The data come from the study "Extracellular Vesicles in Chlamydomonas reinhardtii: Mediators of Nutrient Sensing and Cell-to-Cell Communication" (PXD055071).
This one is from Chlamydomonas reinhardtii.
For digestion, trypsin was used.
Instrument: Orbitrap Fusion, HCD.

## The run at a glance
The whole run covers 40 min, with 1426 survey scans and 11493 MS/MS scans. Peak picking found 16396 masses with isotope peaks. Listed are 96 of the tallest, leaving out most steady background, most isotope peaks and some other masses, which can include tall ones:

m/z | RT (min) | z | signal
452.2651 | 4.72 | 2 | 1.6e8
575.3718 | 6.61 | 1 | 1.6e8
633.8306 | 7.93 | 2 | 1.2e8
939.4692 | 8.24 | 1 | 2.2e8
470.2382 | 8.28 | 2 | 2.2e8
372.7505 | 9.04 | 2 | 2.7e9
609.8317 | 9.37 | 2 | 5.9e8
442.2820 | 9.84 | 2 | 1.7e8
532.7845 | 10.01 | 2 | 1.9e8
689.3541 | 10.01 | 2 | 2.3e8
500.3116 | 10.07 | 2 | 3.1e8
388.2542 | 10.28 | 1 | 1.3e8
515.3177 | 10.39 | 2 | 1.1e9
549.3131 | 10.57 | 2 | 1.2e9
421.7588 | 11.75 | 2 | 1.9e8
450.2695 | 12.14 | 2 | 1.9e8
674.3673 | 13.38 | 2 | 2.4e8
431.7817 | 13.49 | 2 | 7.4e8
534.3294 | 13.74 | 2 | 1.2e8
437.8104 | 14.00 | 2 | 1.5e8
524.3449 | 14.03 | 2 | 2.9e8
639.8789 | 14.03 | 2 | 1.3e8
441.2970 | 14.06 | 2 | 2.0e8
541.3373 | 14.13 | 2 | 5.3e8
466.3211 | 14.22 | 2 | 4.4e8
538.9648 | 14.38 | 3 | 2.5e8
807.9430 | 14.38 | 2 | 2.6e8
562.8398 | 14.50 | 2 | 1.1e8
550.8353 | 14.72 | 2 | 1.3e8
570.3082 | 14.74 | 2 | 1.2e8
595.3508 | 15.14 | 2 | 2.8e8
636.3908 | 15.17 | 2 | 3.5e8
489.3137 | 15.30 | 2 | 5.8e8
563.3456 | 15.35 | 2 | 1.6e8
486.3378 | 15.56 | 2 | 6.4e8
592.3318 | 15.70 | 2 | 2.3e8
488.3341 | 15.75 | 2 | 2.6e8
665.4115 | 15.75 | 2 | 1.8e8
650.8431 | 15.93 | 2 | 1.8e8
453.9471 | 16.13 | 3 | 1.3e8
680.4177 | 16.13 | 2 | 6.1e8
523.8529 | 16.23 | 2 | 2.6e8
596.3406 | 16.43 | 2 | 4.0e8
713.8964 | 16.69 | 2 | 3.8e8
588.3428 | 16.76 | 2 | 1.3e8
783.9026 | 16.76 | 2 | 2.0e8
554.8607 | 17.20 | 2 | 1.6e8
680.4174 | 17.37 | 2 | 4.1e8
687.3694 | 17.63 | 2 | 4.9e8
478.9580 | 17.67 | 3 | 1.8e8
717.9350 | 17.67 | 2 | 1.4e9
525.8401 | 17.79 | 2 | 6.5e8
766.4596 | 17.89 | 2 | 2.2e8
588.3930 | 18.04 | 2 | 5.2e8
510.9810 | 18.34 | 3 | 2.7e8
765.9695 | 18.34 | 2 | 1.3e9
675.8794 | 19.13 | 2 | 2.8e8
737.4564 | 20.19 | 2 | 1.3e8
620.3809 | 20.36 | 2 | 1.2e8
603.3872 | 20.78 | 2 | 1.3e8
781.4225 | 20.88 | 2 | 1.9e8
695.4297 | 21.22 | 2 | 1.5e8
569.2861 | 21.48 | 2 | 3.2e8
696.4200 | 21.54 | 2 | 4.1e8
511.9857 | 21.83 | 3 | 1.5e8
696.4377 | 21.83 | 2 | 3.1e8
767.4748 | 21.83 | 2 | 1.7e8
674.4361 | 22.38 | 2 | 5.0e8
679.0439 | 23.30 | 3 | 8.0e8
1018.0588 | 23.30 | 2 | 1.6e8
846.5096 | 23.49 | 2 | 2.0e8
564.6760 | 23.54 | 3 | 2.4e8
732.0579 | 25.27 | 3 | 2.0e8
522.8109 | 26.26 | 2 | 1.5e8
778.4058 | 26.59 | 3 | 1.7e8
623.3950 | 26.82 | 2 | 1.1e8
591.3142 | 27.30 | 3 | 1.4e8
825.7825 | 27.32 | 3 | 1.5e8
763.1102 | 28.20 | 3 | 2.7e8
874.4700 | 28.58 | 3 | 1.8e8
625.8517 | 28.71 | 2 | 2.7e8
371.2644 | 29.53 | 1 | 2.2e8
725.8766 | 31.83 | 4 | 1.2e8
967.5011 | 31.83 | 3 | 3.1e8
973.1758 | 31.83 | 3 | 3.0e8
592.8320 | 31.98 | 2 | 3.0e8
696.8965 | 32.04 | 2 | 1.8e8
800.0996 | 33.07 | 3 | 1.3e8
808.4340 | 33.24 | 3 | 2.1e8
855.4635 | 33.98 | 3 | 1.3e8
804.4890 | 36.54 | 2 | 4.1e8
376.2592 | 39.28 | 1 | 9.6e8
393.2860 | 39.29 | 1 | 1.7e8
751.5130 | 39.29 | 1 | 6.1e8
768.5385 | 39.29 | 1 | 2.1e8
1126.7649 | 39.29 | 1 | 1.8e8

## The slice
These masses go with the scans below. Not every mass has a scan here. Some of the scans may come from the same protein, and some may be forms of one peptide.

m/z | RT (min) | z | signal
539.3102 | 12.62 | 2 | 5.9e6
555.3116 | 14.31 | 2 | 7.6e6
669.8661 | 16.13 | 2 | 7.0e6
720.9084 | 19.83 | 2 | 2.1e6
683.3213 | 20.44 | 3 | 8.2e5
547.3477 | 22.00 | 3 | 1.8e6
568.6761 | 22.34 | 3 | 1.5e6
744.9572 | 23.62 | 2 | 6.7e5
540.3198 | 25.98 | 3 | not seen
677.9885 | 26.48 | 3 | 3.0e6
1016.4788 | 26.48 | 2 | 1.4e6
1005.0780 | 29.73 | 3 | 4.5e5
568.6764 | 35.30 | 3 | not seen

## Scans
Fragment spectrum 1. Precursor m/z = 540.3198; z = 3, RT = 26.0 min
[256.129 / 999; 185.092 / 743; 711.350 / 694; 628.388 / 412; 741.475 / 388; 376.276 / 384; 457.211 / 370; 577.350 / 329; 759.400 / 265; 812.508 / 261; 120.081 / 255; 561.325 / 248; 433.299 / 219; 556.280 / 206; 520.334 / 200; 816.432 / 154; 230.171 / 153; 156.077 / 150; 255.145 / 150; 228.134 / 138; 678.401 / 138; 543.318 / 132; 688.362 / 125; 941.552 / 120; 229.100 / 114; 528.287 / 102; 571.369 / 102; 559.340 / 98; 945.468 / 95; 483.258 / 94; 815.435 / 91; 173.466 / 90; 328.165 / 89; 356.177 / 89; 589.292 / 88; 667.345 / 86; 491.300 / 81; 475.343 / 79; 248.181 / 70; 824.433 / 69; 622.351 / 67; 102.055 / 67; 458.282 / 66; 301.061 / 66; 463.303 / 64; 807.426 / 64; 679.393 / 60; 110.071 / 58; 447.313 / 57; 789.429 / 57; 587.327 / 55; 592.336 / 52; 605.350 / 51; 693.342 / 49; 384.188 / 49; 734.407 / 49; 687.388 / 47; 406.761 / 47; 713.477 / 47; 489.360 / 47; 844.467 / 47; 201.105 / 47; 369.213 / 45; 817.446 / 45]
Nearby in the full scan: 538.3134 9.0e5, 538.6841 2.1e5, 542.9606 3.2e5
Rank 1: (+229.16)-DLIGLAETGSGK(+229.16)
P(correct): 0.99
Other contenders: none close
From: RNA helicase (CHLRE_01g028200v5, A0A2K3E6J3)
Ion assignments: 102.055 = imm(E), 230.171 = cleaved tag, 376.276 = y1+, 433.299 = y2+, 458.282 = b2+, 520.334 = y3+, 559.340 = y4-H2O+, 571.369 = b3+, 577.350 = y4+, 628.388 = b4+, 678.401 = y5+, 713.477 = a5+, 741.475 = b5+, 789.429 = y6-H2O+, 812.508 = b6+, 941.552 = b7+

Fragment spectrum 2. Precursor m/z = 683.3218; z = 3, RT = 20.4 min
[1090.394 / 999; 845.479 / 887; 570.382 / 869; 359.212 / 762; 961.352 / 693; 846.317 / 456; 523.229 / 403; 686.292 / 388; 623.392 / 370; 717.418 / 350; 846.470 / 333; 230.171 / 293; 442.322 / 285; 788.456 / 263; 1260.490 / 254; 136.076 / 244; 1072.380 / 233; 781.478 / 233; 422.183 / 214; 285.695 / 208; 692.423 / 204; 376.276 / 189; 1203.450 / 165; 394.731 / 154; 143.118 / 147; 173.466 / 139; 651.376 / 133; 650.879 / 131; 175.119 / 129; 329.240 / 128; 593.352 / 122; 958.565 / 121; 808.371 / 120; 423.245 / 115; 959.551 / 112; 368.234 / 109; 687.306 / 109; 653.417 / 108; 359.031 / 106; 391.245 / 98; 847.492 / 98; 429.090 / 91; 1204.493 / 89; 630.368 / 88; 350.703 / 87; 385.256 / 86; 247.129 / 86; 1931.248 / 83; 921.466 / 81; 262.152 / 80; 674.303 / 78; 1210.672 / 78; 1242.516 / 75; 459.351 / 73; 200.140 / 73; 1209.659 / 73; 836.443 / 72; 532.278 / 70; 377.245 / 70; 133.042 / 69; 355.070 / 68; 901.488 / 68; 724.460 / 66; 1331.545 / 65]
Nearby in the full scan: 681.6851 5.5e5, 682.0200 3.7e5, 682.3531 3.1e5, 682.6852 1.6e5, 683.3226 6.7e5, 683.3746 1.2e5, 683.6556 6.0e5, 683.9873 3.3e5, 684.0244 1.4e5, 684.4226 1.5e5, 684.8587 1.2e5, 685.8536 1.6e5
Rank 1: (+229.16)-VLQM(+15.99)AGIEDC(+57.02)YTC(+57.02)SR
P(correct): 0.99
Other contenders: none close
From: Small ribosomal subunit protein uS5 (CHLRE_01g039250v5, A0A2K3E794)
Ion assignments: 133.042 = imm(C(cam)), 136.076 = imm(Y), 175.119 = y1+, 230.171 = cleaved tag, 262.152 = y2+, 329.240 = b1+, 422.183 = y3+, 442.322 = b2+, 523.229 = y4+, 570.382 = b3+, 653.417 = b4-CH4SO+, 686.292 = y5+, 717.418 = b4+, 724.460 = b5-CH4SO+, 781.478 = b6-CH4SO+, 788.456 = b5+, 845.479 = b6+, 846.317 = y6+, 958.565 = b7+, 961.352 = y7+, 1072.380 = y8-H2O+, 1090.394 = y8+, 1260.490 = y10+, 1331.545 = y11+

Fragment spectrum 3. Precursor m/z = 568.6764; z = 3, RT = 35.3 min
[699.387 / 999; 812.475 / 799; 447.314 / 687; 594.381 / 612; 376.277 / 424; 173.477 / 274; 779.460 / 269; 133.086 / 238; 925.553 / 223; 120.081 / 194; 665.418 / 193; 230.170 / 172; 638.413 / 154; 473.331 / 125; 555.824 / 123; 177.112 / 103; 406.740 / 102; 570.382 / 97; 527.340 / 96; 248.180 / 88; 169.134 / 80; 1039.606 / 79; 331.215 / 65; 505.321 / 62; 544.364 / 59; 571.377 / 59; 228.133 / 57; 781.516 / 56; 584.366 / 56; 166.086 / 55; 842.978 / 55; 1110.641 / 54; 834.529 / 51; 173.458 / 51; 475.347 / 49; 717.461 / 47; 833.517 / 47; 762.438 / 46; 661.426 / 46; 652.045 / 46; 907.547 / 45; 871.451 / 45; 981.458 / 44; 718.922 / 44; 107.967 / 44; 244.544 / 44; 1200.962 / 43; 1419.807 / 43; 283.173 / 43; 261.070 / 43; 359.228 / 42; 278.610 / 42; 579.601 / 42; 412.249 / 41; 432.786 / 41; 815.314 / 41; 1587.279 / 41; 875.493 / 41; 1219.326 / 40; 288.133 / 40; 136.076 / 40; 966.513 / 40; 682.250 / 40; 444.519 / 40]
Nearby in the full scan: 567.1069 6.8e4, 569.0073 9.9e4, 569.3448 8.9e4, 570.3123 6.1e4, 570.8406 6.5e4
Rank 1: (+229.16)-TPVGDILNAFAK(+229.16)
P(correct): 0.99
Other contenders: none close
From: Putative ABC transporter (CrMRP2, Q50JT7)
Ion assignments: 120.081 = imm(F), 228.133 = LN internal, 230.170 = cleaved tag, 331.215 = b1+, 376.277 = y1+, 447.314 = y2+, 527.340 = b3+, 584.366 = b4+, 594.381 = y3+, 665.418 = y4+, 699.387 = b5+, 762.438 = y5-NH3+, 779.460 = y5+, 812.475 = b6+, 907.547 = b7-H2O+, 925.553 = b7+, 1039.606 = b8+, 1110.641 = b9+

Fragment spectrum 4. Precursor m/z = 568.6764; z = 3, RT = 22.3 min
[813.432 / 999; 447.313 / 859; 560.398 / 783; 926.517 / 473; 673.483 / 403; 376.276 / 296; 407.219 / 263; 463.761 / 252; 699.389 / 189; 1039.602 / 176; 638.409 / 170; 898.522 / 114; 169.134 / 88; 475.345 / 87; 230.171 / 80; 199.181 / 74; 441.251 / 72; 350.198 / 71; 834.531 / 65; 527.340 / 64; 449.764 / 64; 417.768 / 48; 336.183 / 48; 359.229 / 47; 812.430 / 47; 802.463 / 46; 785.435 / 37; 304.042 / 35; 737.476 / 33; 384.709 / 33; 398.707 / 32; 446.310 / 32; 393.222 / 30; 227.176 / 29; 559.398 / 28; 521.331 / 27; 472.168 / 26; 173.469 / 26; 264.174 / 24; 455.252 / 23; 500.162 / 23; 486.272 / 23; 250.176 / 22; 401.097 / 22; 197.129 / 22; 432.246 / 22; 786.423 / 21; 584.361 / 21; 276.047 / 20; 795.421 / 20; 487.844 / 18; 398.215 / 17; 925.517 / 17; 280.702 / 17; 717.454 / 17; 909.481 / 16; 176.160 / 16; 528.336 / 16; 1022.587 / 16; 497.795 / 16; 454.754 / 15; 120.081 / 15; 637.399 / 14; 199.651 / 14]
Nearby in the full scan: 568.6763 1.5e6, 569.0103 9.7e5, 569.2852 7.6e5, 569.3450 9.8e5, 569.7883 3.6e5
The same precursor as scan 3, but 13 min earlier. Shared peaks include scan 3's b3+, b4+, b5+, b8+, y1+ and y2+.
Rank 1: (+229.16)-TPVGDILNAFAK(+229.16)
P(correct): 0.70
Other contenders: (+229.16)-TPVGDINLAFAK(+229.16) (0.30)
The order of two neighbouring residues is in doubt.
From: Putative ABC transporter (CrMRP2, Q50JT7), if the peptide is right
Ion assignments (first sequence): 120.081 = imm(F), 230.171 = cleaved tag, 376.276 = y1+, 447.313 = y2+, 527.340 = b3+, 584.361 = b4+, 699.389 = b5+, 1039.602 = b8+

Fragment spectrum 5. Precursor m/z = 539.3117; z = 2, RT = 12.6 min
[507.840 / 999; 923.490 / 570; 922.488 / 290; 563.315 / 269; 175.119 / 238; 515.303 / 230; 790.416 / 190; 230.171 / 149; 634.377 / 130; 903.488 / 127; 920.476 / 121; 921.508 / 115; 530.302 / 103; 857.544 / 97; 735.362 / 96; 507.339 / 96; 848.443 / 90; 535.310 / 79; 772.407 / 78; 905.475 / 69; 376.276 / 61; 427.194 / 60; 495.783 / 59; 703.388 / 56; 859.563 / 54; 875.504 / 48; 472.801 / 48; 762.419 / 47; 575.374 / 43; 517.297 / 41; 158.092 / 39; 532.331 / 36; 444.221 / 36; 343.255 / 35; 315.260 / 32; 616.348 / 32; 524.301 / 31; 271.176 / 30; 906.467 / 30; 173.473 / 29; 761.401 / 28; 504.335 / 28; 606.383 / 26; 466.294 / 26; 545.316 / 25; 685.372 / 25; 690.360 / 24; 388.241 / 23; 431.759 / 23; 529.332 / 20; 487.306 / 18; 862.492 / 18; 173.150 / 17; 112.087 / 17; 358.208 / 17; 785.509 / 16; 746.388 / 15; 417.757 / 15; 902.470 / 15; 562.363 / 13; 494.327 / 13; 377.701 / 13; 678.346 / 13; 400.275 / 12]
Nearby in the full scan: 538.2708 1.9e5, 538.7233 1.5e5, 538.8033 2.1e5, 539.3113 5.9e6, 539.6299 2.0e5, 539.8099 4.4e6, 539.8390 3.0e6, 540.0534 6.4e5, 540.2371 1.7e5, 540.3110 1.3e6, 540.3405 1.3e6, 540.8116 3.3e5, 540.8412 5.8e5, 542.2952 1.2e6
Rank 1: (+229.16)-LGDTSSLR
P(correct): 0.99
Other contenders: none close
From: Photosystem II CP47 reaction center protein (psbB, P37255)
Ion assignments: 112.087 = imm(R-NH3), 158.092 = y1-NH3+, 175.119 = y1+, 230.171 = cleaved tag, 271.176 = y2-NH3+, 315.260 = a1+, 343.255 = b1+, 358.208 = y3-NH3+, 400.275 = b2+, 487.306 = a3+, 515.303 = b3+, 530.302 = precursor-H2O++, 563.315 = y5+, 616.348 = b4+, 678.346 = y6+, 685.372 = b5-H2O+, 703.388 = b5+, 735.362 = y7+, 762.419 = a6+, 772.407 = b6-H2O+, 790.416 = b6+

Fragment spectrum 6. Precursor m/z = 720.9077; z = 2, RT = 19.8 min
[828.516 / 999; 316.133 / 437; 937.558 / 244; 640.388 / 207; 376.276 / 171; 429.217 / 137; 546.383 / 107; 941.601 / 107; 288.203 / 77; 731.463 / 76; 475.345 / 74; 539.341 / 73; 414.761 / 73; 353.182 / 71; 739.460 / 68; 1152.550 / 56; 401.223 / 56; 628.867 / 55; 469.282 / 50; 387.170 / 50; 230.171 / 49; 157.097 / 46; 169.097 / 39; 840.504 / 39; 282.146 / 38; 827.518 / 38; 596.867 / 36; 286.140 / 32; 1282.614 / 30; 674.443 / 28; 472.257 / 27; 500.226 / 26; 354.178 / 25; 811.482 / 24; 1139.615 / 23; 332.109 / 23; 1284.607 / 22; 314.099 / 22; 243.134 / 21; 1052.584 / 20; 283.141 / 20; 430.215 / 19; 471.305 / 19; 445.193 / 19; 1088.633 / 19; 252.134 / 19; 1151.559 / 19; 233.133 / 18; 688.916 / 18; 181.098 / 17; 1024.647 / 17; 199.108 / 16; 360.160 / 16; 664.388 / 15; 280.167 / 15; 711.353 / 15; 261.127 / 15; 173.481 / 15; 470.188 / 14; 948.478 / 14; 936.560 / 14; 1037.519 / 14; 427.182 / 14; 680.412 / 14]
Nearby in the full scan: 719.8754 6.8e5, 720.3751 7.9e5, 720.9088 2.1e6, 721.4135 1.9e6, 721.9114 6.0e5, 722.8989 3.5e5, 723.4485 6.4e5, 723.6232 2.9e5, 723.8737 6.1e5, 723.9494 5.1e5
Rank 1: (+42.01)-AAPAM(+15.99)LPGQAVK(+229.16)
P(correct): 0.99
Other contenders: none close
From: Cytoplasmic dynein 2 light intermediate chain 1 (D1BLIC, Q7XA07)
Ion assignments: 157.097 = a2+, 169.097 = AP internal, 230.171 = cleaved tag, 233.133 = M(+15.99)L-CO internal, 261.127 = M(+15.99)L internal, 282.146 = b3+, 283.141 = PGQ internal, 316.133 = PAM(+15.99) internal, 353.182 = b4+, 354.178 = PGQA internal, 376.276 = y1+, 387.170 = APAM(+15.99) internal, 414.761 = y6++, 429.217 = PAM(+15.99)L internal, 471.305 = y7++, 475.345 = y2+, 546.383 = y3+, 596.867 = y10-CH4SO++, 628.867 = y10++, 664.388 = y11++, 674.443 = y4+, 731.463 = y5+, 811.482 = y6-NH3+, 828.516 = y6+, 941.601 = y7+, 1088.633 = y8+

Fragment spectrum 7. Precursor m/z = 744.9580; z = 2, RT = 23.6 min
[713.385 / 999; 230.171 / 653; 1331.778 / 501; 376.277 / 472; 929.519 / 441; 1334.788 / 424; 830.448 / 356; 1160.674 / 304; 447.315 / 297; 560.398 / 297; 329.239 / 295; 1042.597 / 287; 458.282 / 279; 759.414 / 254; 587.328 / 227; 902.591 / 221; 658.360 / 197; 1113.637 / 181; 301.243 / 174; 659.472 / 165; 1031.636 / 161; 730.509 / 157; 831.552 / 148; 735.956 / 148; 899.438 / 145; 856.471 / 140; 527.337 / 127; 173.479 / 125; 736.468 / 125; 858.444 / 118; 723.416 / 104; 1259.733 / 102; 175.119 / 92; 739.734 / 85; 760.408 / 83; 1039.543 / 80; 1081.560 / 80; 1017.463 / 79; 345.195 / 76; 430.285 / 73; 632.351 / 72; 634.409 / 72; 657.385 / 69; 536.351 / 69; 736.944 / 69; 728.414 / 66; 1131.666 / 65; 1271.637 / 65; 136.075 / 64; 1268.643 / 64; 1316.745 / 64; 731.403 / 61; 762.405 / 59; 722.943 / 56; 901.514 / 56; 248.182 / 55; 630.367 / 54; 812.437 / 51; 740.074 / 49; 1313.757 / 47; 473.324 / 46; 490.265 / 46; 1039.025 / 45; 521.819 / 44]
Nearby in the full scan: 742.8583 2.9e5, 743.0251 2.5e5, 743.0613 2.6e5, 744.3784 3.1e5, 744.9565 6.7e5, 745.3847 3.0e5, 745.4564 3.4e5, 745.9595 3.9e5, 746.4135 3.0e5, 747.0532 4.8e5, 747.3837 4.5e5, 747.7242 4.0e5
Rank 1: (+229.16)-VEEATAVLAK(+229.16)
P(correct): 0.99
Other contenders: none close
From: Major facilitator superfamily (MFS) profile domain-containing protein (CHLRE_09g387060v5, A0A2K3DDT8)
Ion assignments: 230.171 = cleaved tag, 301.243 = a1+, 329.239 = b1+, 376.277 = y1+, 430.285 = a2+, 447.315 = y2+, 458.282 = b2+, 560.398 = y3+, 587.328 = b3+, 630.367 = a4+, 658.360 = b4+, 659.472 = y4+, 730.509 = y5+, 735.956 = precursor-H2O++, 759.414 = b5+, 812.437 = b6-H2O+, 830.448 = b6+, 831.552 = y6+, 902.591 = y7+, 929.519 = b7+, 1031.636 = y8+, 1042.597 = b8+, 1113.637 = b9+, 1160.674 = y9+

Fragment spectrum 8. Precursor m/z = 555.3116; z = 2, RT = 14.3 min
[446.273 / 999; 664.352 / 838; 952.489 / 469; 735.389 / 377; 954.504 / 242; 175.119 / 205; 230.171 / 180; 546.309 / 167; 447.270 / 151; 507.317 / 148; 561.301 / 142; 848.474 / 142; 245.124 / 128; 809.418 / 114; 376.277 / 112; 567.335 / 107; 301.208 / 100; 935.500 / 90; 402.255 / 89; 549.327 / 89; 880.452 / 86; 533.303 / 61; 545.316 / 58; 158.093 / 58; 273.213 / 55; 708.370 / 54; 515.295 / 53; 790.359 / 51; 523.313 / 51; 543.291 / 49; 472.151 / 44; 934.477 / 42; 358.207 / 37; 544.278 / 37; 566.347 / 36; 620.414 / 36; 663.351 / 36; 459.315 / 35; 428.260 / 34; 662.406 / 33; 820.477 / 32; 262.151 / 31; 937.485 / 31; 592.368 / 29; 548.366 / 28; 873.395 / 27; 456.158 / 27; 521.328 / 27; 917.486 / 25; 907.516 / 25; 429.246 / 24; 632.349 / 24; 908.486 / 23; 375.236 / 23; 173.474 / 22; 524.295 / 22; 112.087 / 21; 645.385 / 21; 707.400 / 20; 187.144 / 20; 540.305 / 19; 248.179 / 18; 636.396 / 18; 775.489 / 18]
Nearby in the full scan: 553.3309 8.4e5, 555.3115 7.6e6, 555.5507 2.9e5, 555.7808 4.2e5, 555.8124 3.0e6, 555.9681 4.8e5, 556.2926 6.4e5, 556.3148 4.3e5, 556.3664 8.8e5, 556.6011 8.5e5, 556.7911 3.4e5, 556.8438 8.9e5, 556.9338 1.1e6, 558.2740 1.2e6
Rank 1: (+229.16)-ATFN(+0.98)ALSR
P(correct): 0.99
Other contenders: none close
From: Small ribosomal subunit protein uS5 (CHLRE_01g039250v5, A0A2K3E794)
Ion assignments: 112.087 = imm(R-NH3), 158.093 = y1-NH3+, 175.119 = y1+, 230.171 = cleaved tag, 245.124 = y2-NH3+, 262.151 = y2+, 273.213 = a1+, 301.208 = b1+, 358.207 = y3-NH3+, 375.236 = y3+, 402.255 = b2+, 428.260 = y4-H2O+, 429.246 = y4-NH3+, 446.273 = y4+, 521.328 = a3+, 543.291 = y5-H2O+, 544.278 = y5-NH3+, 546.309 = precursor-H2O++, 549.327 = b3+, 561.301 = y5+, 664.352 = b4+, 707.400 = a5+, 708.370 = y6+, 735.389 = b5+, 809.418 = y7+, 820.477 = a6+, 848.474 = b6+, 907.516 = a7+, 935.500 = b7+

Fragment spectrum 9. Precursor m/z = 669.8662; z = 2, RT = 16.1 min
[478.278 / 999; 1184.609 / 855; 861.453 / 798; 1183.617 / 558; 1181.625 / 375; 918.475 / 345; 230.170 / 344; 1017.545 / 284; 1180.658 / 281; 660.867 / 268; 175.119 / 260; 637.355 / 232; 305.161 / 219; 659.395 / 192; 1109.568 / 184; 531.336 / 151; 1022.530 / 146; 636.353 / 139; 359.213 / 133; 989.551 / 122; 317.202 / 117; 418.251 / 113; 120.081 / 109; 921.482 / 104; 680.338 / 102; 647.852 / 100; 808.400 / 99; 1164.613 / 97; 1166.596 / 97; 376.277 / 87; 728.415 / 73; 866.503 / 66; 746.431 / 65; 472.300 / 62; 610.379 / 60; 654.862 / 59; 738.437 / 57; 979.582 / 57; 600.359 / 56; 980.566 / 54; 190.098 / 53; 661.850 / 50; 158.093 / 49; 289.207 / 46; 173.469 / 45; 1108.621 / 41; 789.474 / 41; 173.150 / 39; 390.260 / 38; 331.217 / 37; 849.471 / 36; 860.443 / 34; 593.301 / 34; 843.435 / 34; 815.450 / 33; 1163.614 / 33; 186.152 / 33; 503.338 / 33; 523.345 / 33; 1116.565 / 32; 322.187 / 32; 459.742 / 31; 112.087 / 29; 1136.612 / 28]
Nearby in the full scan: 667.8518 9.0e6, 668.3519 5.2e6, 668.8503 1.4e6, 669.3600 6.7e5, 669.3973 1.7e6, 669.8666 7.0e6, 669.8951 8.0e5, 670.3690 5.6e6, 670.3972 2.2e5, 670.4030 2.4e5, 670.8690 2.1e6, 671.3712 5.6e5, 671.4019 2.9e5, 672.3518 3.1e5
Rank 1: (+229.16)-STLQSDGVFR
P(correct): 0.99
Other contenders: none close
From: Photosystem II CP47 reaction center protein (psbB, P37255)
Ion assignments: 112.087 = imm(R-NH3), 120.081 = imm(F), 158.093 = y1-NH3+, 175.119 = y1+, 230.170 = cleaved tag, 289.207 = a1+, 305.161 = y2-NH3+, 317.202 = b1+, 322.187 = y2+, 390.260 = a2+, 418.251 = b2+, 478.278 = y4+, 503.338 = a3+, 531.336 = b3+, 593.301 = y5+, 659.395 = b4+, 660.867 = precursor-H2O++, 680.338 = y6+, 728.415 = b5-H2O+, 746.431 = b5+, 808.400 = y7+, 843.435 = b6-H2O+, 861.453 = b6+, 918.475 = b7+, 921.482 = y8+, 989.551 = a8+, 1017.545 = b8+, 1022.530 = y9+, 1136.612 = a9+, 1164.613 = b9+

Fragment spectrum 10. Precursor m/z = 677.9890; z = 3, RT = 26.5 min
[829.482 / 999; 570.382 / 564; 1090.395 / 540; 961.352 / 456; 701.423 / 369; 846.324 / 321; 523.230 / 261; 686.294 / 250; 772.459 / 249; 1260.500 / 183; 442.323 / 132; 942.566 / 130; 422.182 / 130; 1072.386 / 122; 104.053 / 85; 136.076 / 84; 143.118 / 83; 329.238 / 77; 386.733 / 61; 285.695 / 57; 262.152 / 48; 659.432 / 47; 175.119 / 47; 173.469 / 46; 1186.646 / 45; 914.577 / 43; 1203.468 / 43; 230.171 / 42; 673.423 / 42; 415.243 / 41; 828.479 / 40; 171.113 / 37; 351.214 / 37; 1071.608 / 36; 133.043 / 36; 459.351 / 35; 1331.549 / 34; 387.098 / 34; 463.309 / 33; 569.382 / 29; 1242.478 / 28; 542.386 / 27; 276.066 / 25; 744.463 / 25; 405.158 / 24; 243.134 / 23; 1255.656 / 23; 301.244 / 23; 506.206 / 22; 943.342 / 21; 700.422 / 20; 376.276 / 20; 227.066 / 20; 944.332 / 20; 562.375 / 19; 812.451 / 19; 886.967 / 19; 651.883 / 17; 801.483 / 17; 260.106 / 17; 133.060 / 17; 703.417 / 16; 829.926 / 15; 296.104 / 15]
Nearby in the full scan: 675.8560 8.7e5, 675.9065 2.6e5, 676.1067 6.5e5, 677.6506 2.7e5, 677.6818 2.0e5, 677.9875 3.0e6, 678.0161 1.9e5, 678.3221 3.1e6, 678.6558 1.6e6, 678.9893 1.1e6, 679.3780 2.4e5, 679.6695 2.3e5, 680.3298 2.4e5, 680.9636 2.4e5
Against scan 2, the neutral mass is about 16.00 Da lighter. Recurring here: that scan's y3+, y4+, y5+, y6+, y7+, y8+, y10+ and y11+. Moved by the same mass: scan 2's b4+ to 701.423, b5+ to 772.459, b6+ to 829.482, b7+ to 942.566.
Rank 1: (+229.16)-VLQMAGIEDC(+57.02)YTC(+57.02)SR
P(correct): 0.99
Other contenders: none close
From: Small ribosomal subunit protein uS5 (CHLRE_01g039250v5, A0A2K3E794)
Ion assignments: 104.053 = imm(M), 133.043 = imm(C(cam)), 136.076 = imm(Y), 143.118 = GI-CO internal, 171.113 = GI internal, 175.119 = y1+, 230.171 = cleaved tag, 243.134 = IE internal, 260.106 = QM internal, 262.152 = y2+, 276.066 = DC(+57.02) internal, 301.244 = a1+, 329.238 = b1+, 405.158 = y3-NH3+, 422.182 = y3+, 442.323 = b2+, 506.206 = y4-NH3+, 523.230 = y4+, 542.386 = a3+, 570.382 = b3+, 673.423 = a4+, 686.294 = y5+, 701.423 = b4+, 744.463 = a5+, 772.459 = b5+, 801.483 = a6+, 812.451 = b6-NH3+, 829.482 = b6+, 846.324 = y6+, 942.566 = b7+, 943.342 = y7-H2O+, 944.332 = y7-NH3+, 961.352 = y7+, 1071.608 = b8+, 1072.386 = y8-H2O+, 1090.395 = y8+, 1186.646 = b9+, 1203.468 = y9+, 1260.500 = y10+, 1331.549 = y11+

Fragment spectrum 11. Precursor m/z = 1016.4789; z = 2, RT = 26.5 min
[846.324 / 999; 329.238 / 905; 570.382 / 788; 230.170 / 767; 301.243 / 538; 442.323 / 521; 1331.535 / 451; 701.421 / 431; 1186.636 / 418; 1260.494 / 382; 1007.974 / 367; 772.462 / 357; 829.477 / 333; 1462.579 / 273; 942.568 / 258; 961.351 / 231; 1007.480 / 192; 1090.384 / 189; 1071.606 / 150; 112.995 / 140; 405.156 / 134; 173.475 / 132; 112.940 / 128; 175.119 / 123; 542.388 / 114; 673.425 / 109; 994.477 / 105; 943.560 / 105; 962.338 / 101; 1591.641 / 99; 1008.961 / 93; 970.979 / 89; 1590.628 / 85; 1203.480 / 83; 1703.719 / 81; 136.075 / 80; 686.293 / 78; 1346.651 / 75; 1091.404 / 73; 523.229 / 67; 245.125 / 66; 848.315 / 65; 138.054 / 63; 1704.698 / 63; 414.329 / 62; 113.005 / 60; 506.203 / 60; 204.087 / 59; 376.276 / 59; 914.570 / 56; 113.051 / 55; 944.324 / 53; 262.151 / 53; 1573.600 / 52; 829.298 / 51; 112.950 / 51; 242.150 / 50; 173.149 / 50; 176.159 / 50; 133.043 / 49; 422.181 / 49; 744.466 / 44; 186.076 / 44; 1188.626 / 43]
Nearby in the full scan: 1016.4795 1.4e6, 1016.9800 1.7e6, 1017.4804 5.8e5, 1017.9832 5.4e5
Same neutral mass as scan 10, at another charge and at about the same time. Shared peaks include scan 10's y4+, y5+, y6+, y7+, y8+, y9+, y10+ and y11+.
Rank 1: (+229.16)-VLQMAGIEDC(+57.02)YTC(+57.02)SR
P(correct): 0.99
Other contenders: none close
From: Small ribosomal subunit protein uS5 (CHLRE_01g039250v5, A0A2K3E794)
Ion assignments: 133.043 = imm(C(cam)), 136.075 = imm(Y), 175.119 = y1+, 230.170 = cleaved tag, 242.150 = LQ internal, 245.125 = y2-NH3+, 262.151 = y2+, 301.243 = a1+, 329.238 = b1+, 405.156 = y3-NH3+, 414.329 = a2+, 422.181 = y3+, 442.323 = b2+, 506.203 = y4-NH3+, 523.229 = y4+, 542.388 = a3+, 570.382 = b3+, 673.425 = a4+, 686.293 = y5+, 701.421 = b4+, 744.466 = a5+, 772.462 = b5+, 829.298 = y6-NH3+, 829.477 = b6+, 846.324 = y6+, 914.570 = a7+, 942.568 = b7+, 944.324 = y7-NH3+, 961.351 = y7+, 1007.480 = precursor-H2O++, 1007.974 = precursor-NH3++, 1071.606 = b8+, 1090.384 = y8+, 1186.636 = b9+, 1203.480 = y9+, 1260.494 = y10+, 1331.535 = y11+, 1462.579 = y12+, 1573.600 = y13-NH3+, 1590.628 = y13+, 1591.641 = y13+ M+1, 1703.719 = y14+

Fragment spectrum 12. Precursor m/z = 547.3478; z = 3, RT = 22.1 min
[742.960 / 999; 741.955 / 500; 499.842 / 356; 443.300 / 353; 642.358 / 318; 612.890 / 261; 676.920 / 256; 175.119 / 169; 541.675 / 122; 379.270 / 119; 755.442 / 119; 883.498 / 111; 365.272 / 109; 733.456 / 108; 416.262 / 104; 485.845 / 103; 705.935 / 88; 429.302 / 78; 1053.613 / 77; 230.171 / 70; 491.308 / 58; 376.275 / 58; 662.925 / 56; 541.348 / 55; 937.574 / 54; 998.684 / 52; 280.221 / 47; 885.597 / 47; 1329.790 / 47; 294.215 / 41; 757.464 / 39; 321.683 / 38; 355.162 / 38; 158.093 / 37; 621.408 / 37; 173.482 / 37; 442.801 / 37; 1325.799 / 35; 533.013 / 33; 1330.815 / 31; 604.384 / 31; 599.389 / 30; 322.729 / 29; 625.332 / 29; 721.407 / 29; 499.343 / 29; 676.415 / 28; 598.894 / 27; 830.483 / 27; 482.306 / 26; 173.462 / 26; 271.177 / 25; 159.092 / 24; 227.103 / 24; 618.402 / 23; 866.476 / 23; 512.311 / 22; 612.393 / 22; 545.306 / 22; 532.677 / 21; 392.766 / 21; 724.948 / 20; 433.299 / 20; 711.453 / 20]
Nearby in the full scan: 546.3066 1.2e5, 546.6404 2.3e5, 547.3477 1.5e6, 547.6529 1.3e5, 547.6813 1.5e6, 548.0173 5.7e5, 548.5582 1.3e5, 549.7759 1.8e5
Rank 1: (+229.16)-K(+229.16)GLQLPEQLR
P(correct): 0.99
Other contenders: none close
From: Cytoplasmic dynein 2 light intermediate chain 1 (D1BLIC, Q7XA07)
Ion assignments: 158.093 = y1-NH3+, 175.119 = y1+, 227.103 = PE internal, 230.171 = cleaved tag, 271.177 = y2-NH3+, 294.215 = b1++, 321.683 = y5++, 322.729 = b2++, 355.162 = PEQ internal, 379.270 = b3++, 416.262 = y3+, 443.300 = b4++, 499.842 = b5++, 541.348 = precursor-H2O+++, 541.675 = precursor-NH3+++, 545.306 = y4+, 612.890 = b7++, 625.332 = y5-NH3+, 642.358 = y5+, 676.920 = b8++, 724.948 = b9-NH3++, 733.456 = b9++, 755.442 = y6+, 866.476 = y7-NH3+, 883.498 = y7+, 885.597 = b4+, 998.684 = b5+, 1053.613 = y9+

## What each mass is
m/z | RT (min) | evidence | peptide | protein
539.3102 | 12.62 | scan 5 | (+229.16)-LGDTSSLR | psbB
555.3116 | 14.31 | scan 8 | (+229.16)-ATFN(+0.98)ALSR | Small ribosomal subunit protein uS5 (A0A2K3E794)
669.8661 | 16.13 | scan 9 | (+229.16)-STLQSDGVFR | psbB
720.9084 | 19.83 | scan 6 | (+42.01)-AAPAM(+15.99)LPGQAVK(+229.16) | D1BLIC
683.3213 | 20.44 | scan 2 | (+229.16)-VLQM(+15.99)AGIEDC(+57.02)YTC(+57.02)SR | Small ribosomal subunit protein uS5 (A0A2K3E794)
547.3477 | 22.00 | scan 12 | (+229.16)-K(+229.16)GLQLPEQLR | D1BLIC
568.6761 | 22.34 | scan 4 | (+229.16)-TPVGDILNAFAK(+229.16) (uncertain) | CrMRP2, if the peptide is right
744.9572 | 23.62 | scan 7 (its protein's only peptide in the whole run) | (+229.16)-VEEATAVLAK(+229.16) | Major facilitator superfamily (MFS) profile domain-containing protein (A0A2K3DDT8) (rests on one peptide)
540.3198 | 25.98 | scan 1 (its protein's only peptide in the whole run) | (+229.16)-DLIGLAETGSGK(+229.16) | RNA helicase (A0A2K3E6J3) (rests on one peptide)
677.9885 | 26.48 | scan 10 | (+229.16)-VLQMAGIEDC(+57.02)YTC(+57.02)SR | Small ribosomal subunit protein uS5 (A0A2K3E794)
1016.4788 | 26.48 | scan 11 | (+229.16)-VLQMAGIEDC(+57.02)YTC(+57.02)SR | Small ribosomal subunit protein uS5 (A0A2K3E794)
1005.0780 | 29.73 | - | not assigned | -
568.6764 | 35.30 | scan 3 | (+229.16)-TPVGDILNAFAK(+229.16) | CrMRP2

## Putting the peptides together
- Scans 2, 8, 10 and 11: 2 peptides of Small ribosomal subunit protein uS5 (CHLRE_01g039250v5, A0A2K3E794). These scans cover residues 211-225 and 237-244 of its 286 residues.
- Scans 5 and 9: 2 peptides of Photosystem II CP47 reaction center protein (psbB, P37255). These scans cover residues 435-444 and 498-505 of its 508 residues.
- Scans 6 and 12: 2 peptides of Cytoplasmic dynein 2 light intermediate chain 1 (D1BLIC, Q7XA07). These scans cover residues 2-13 and 164-173 of its 427 residues.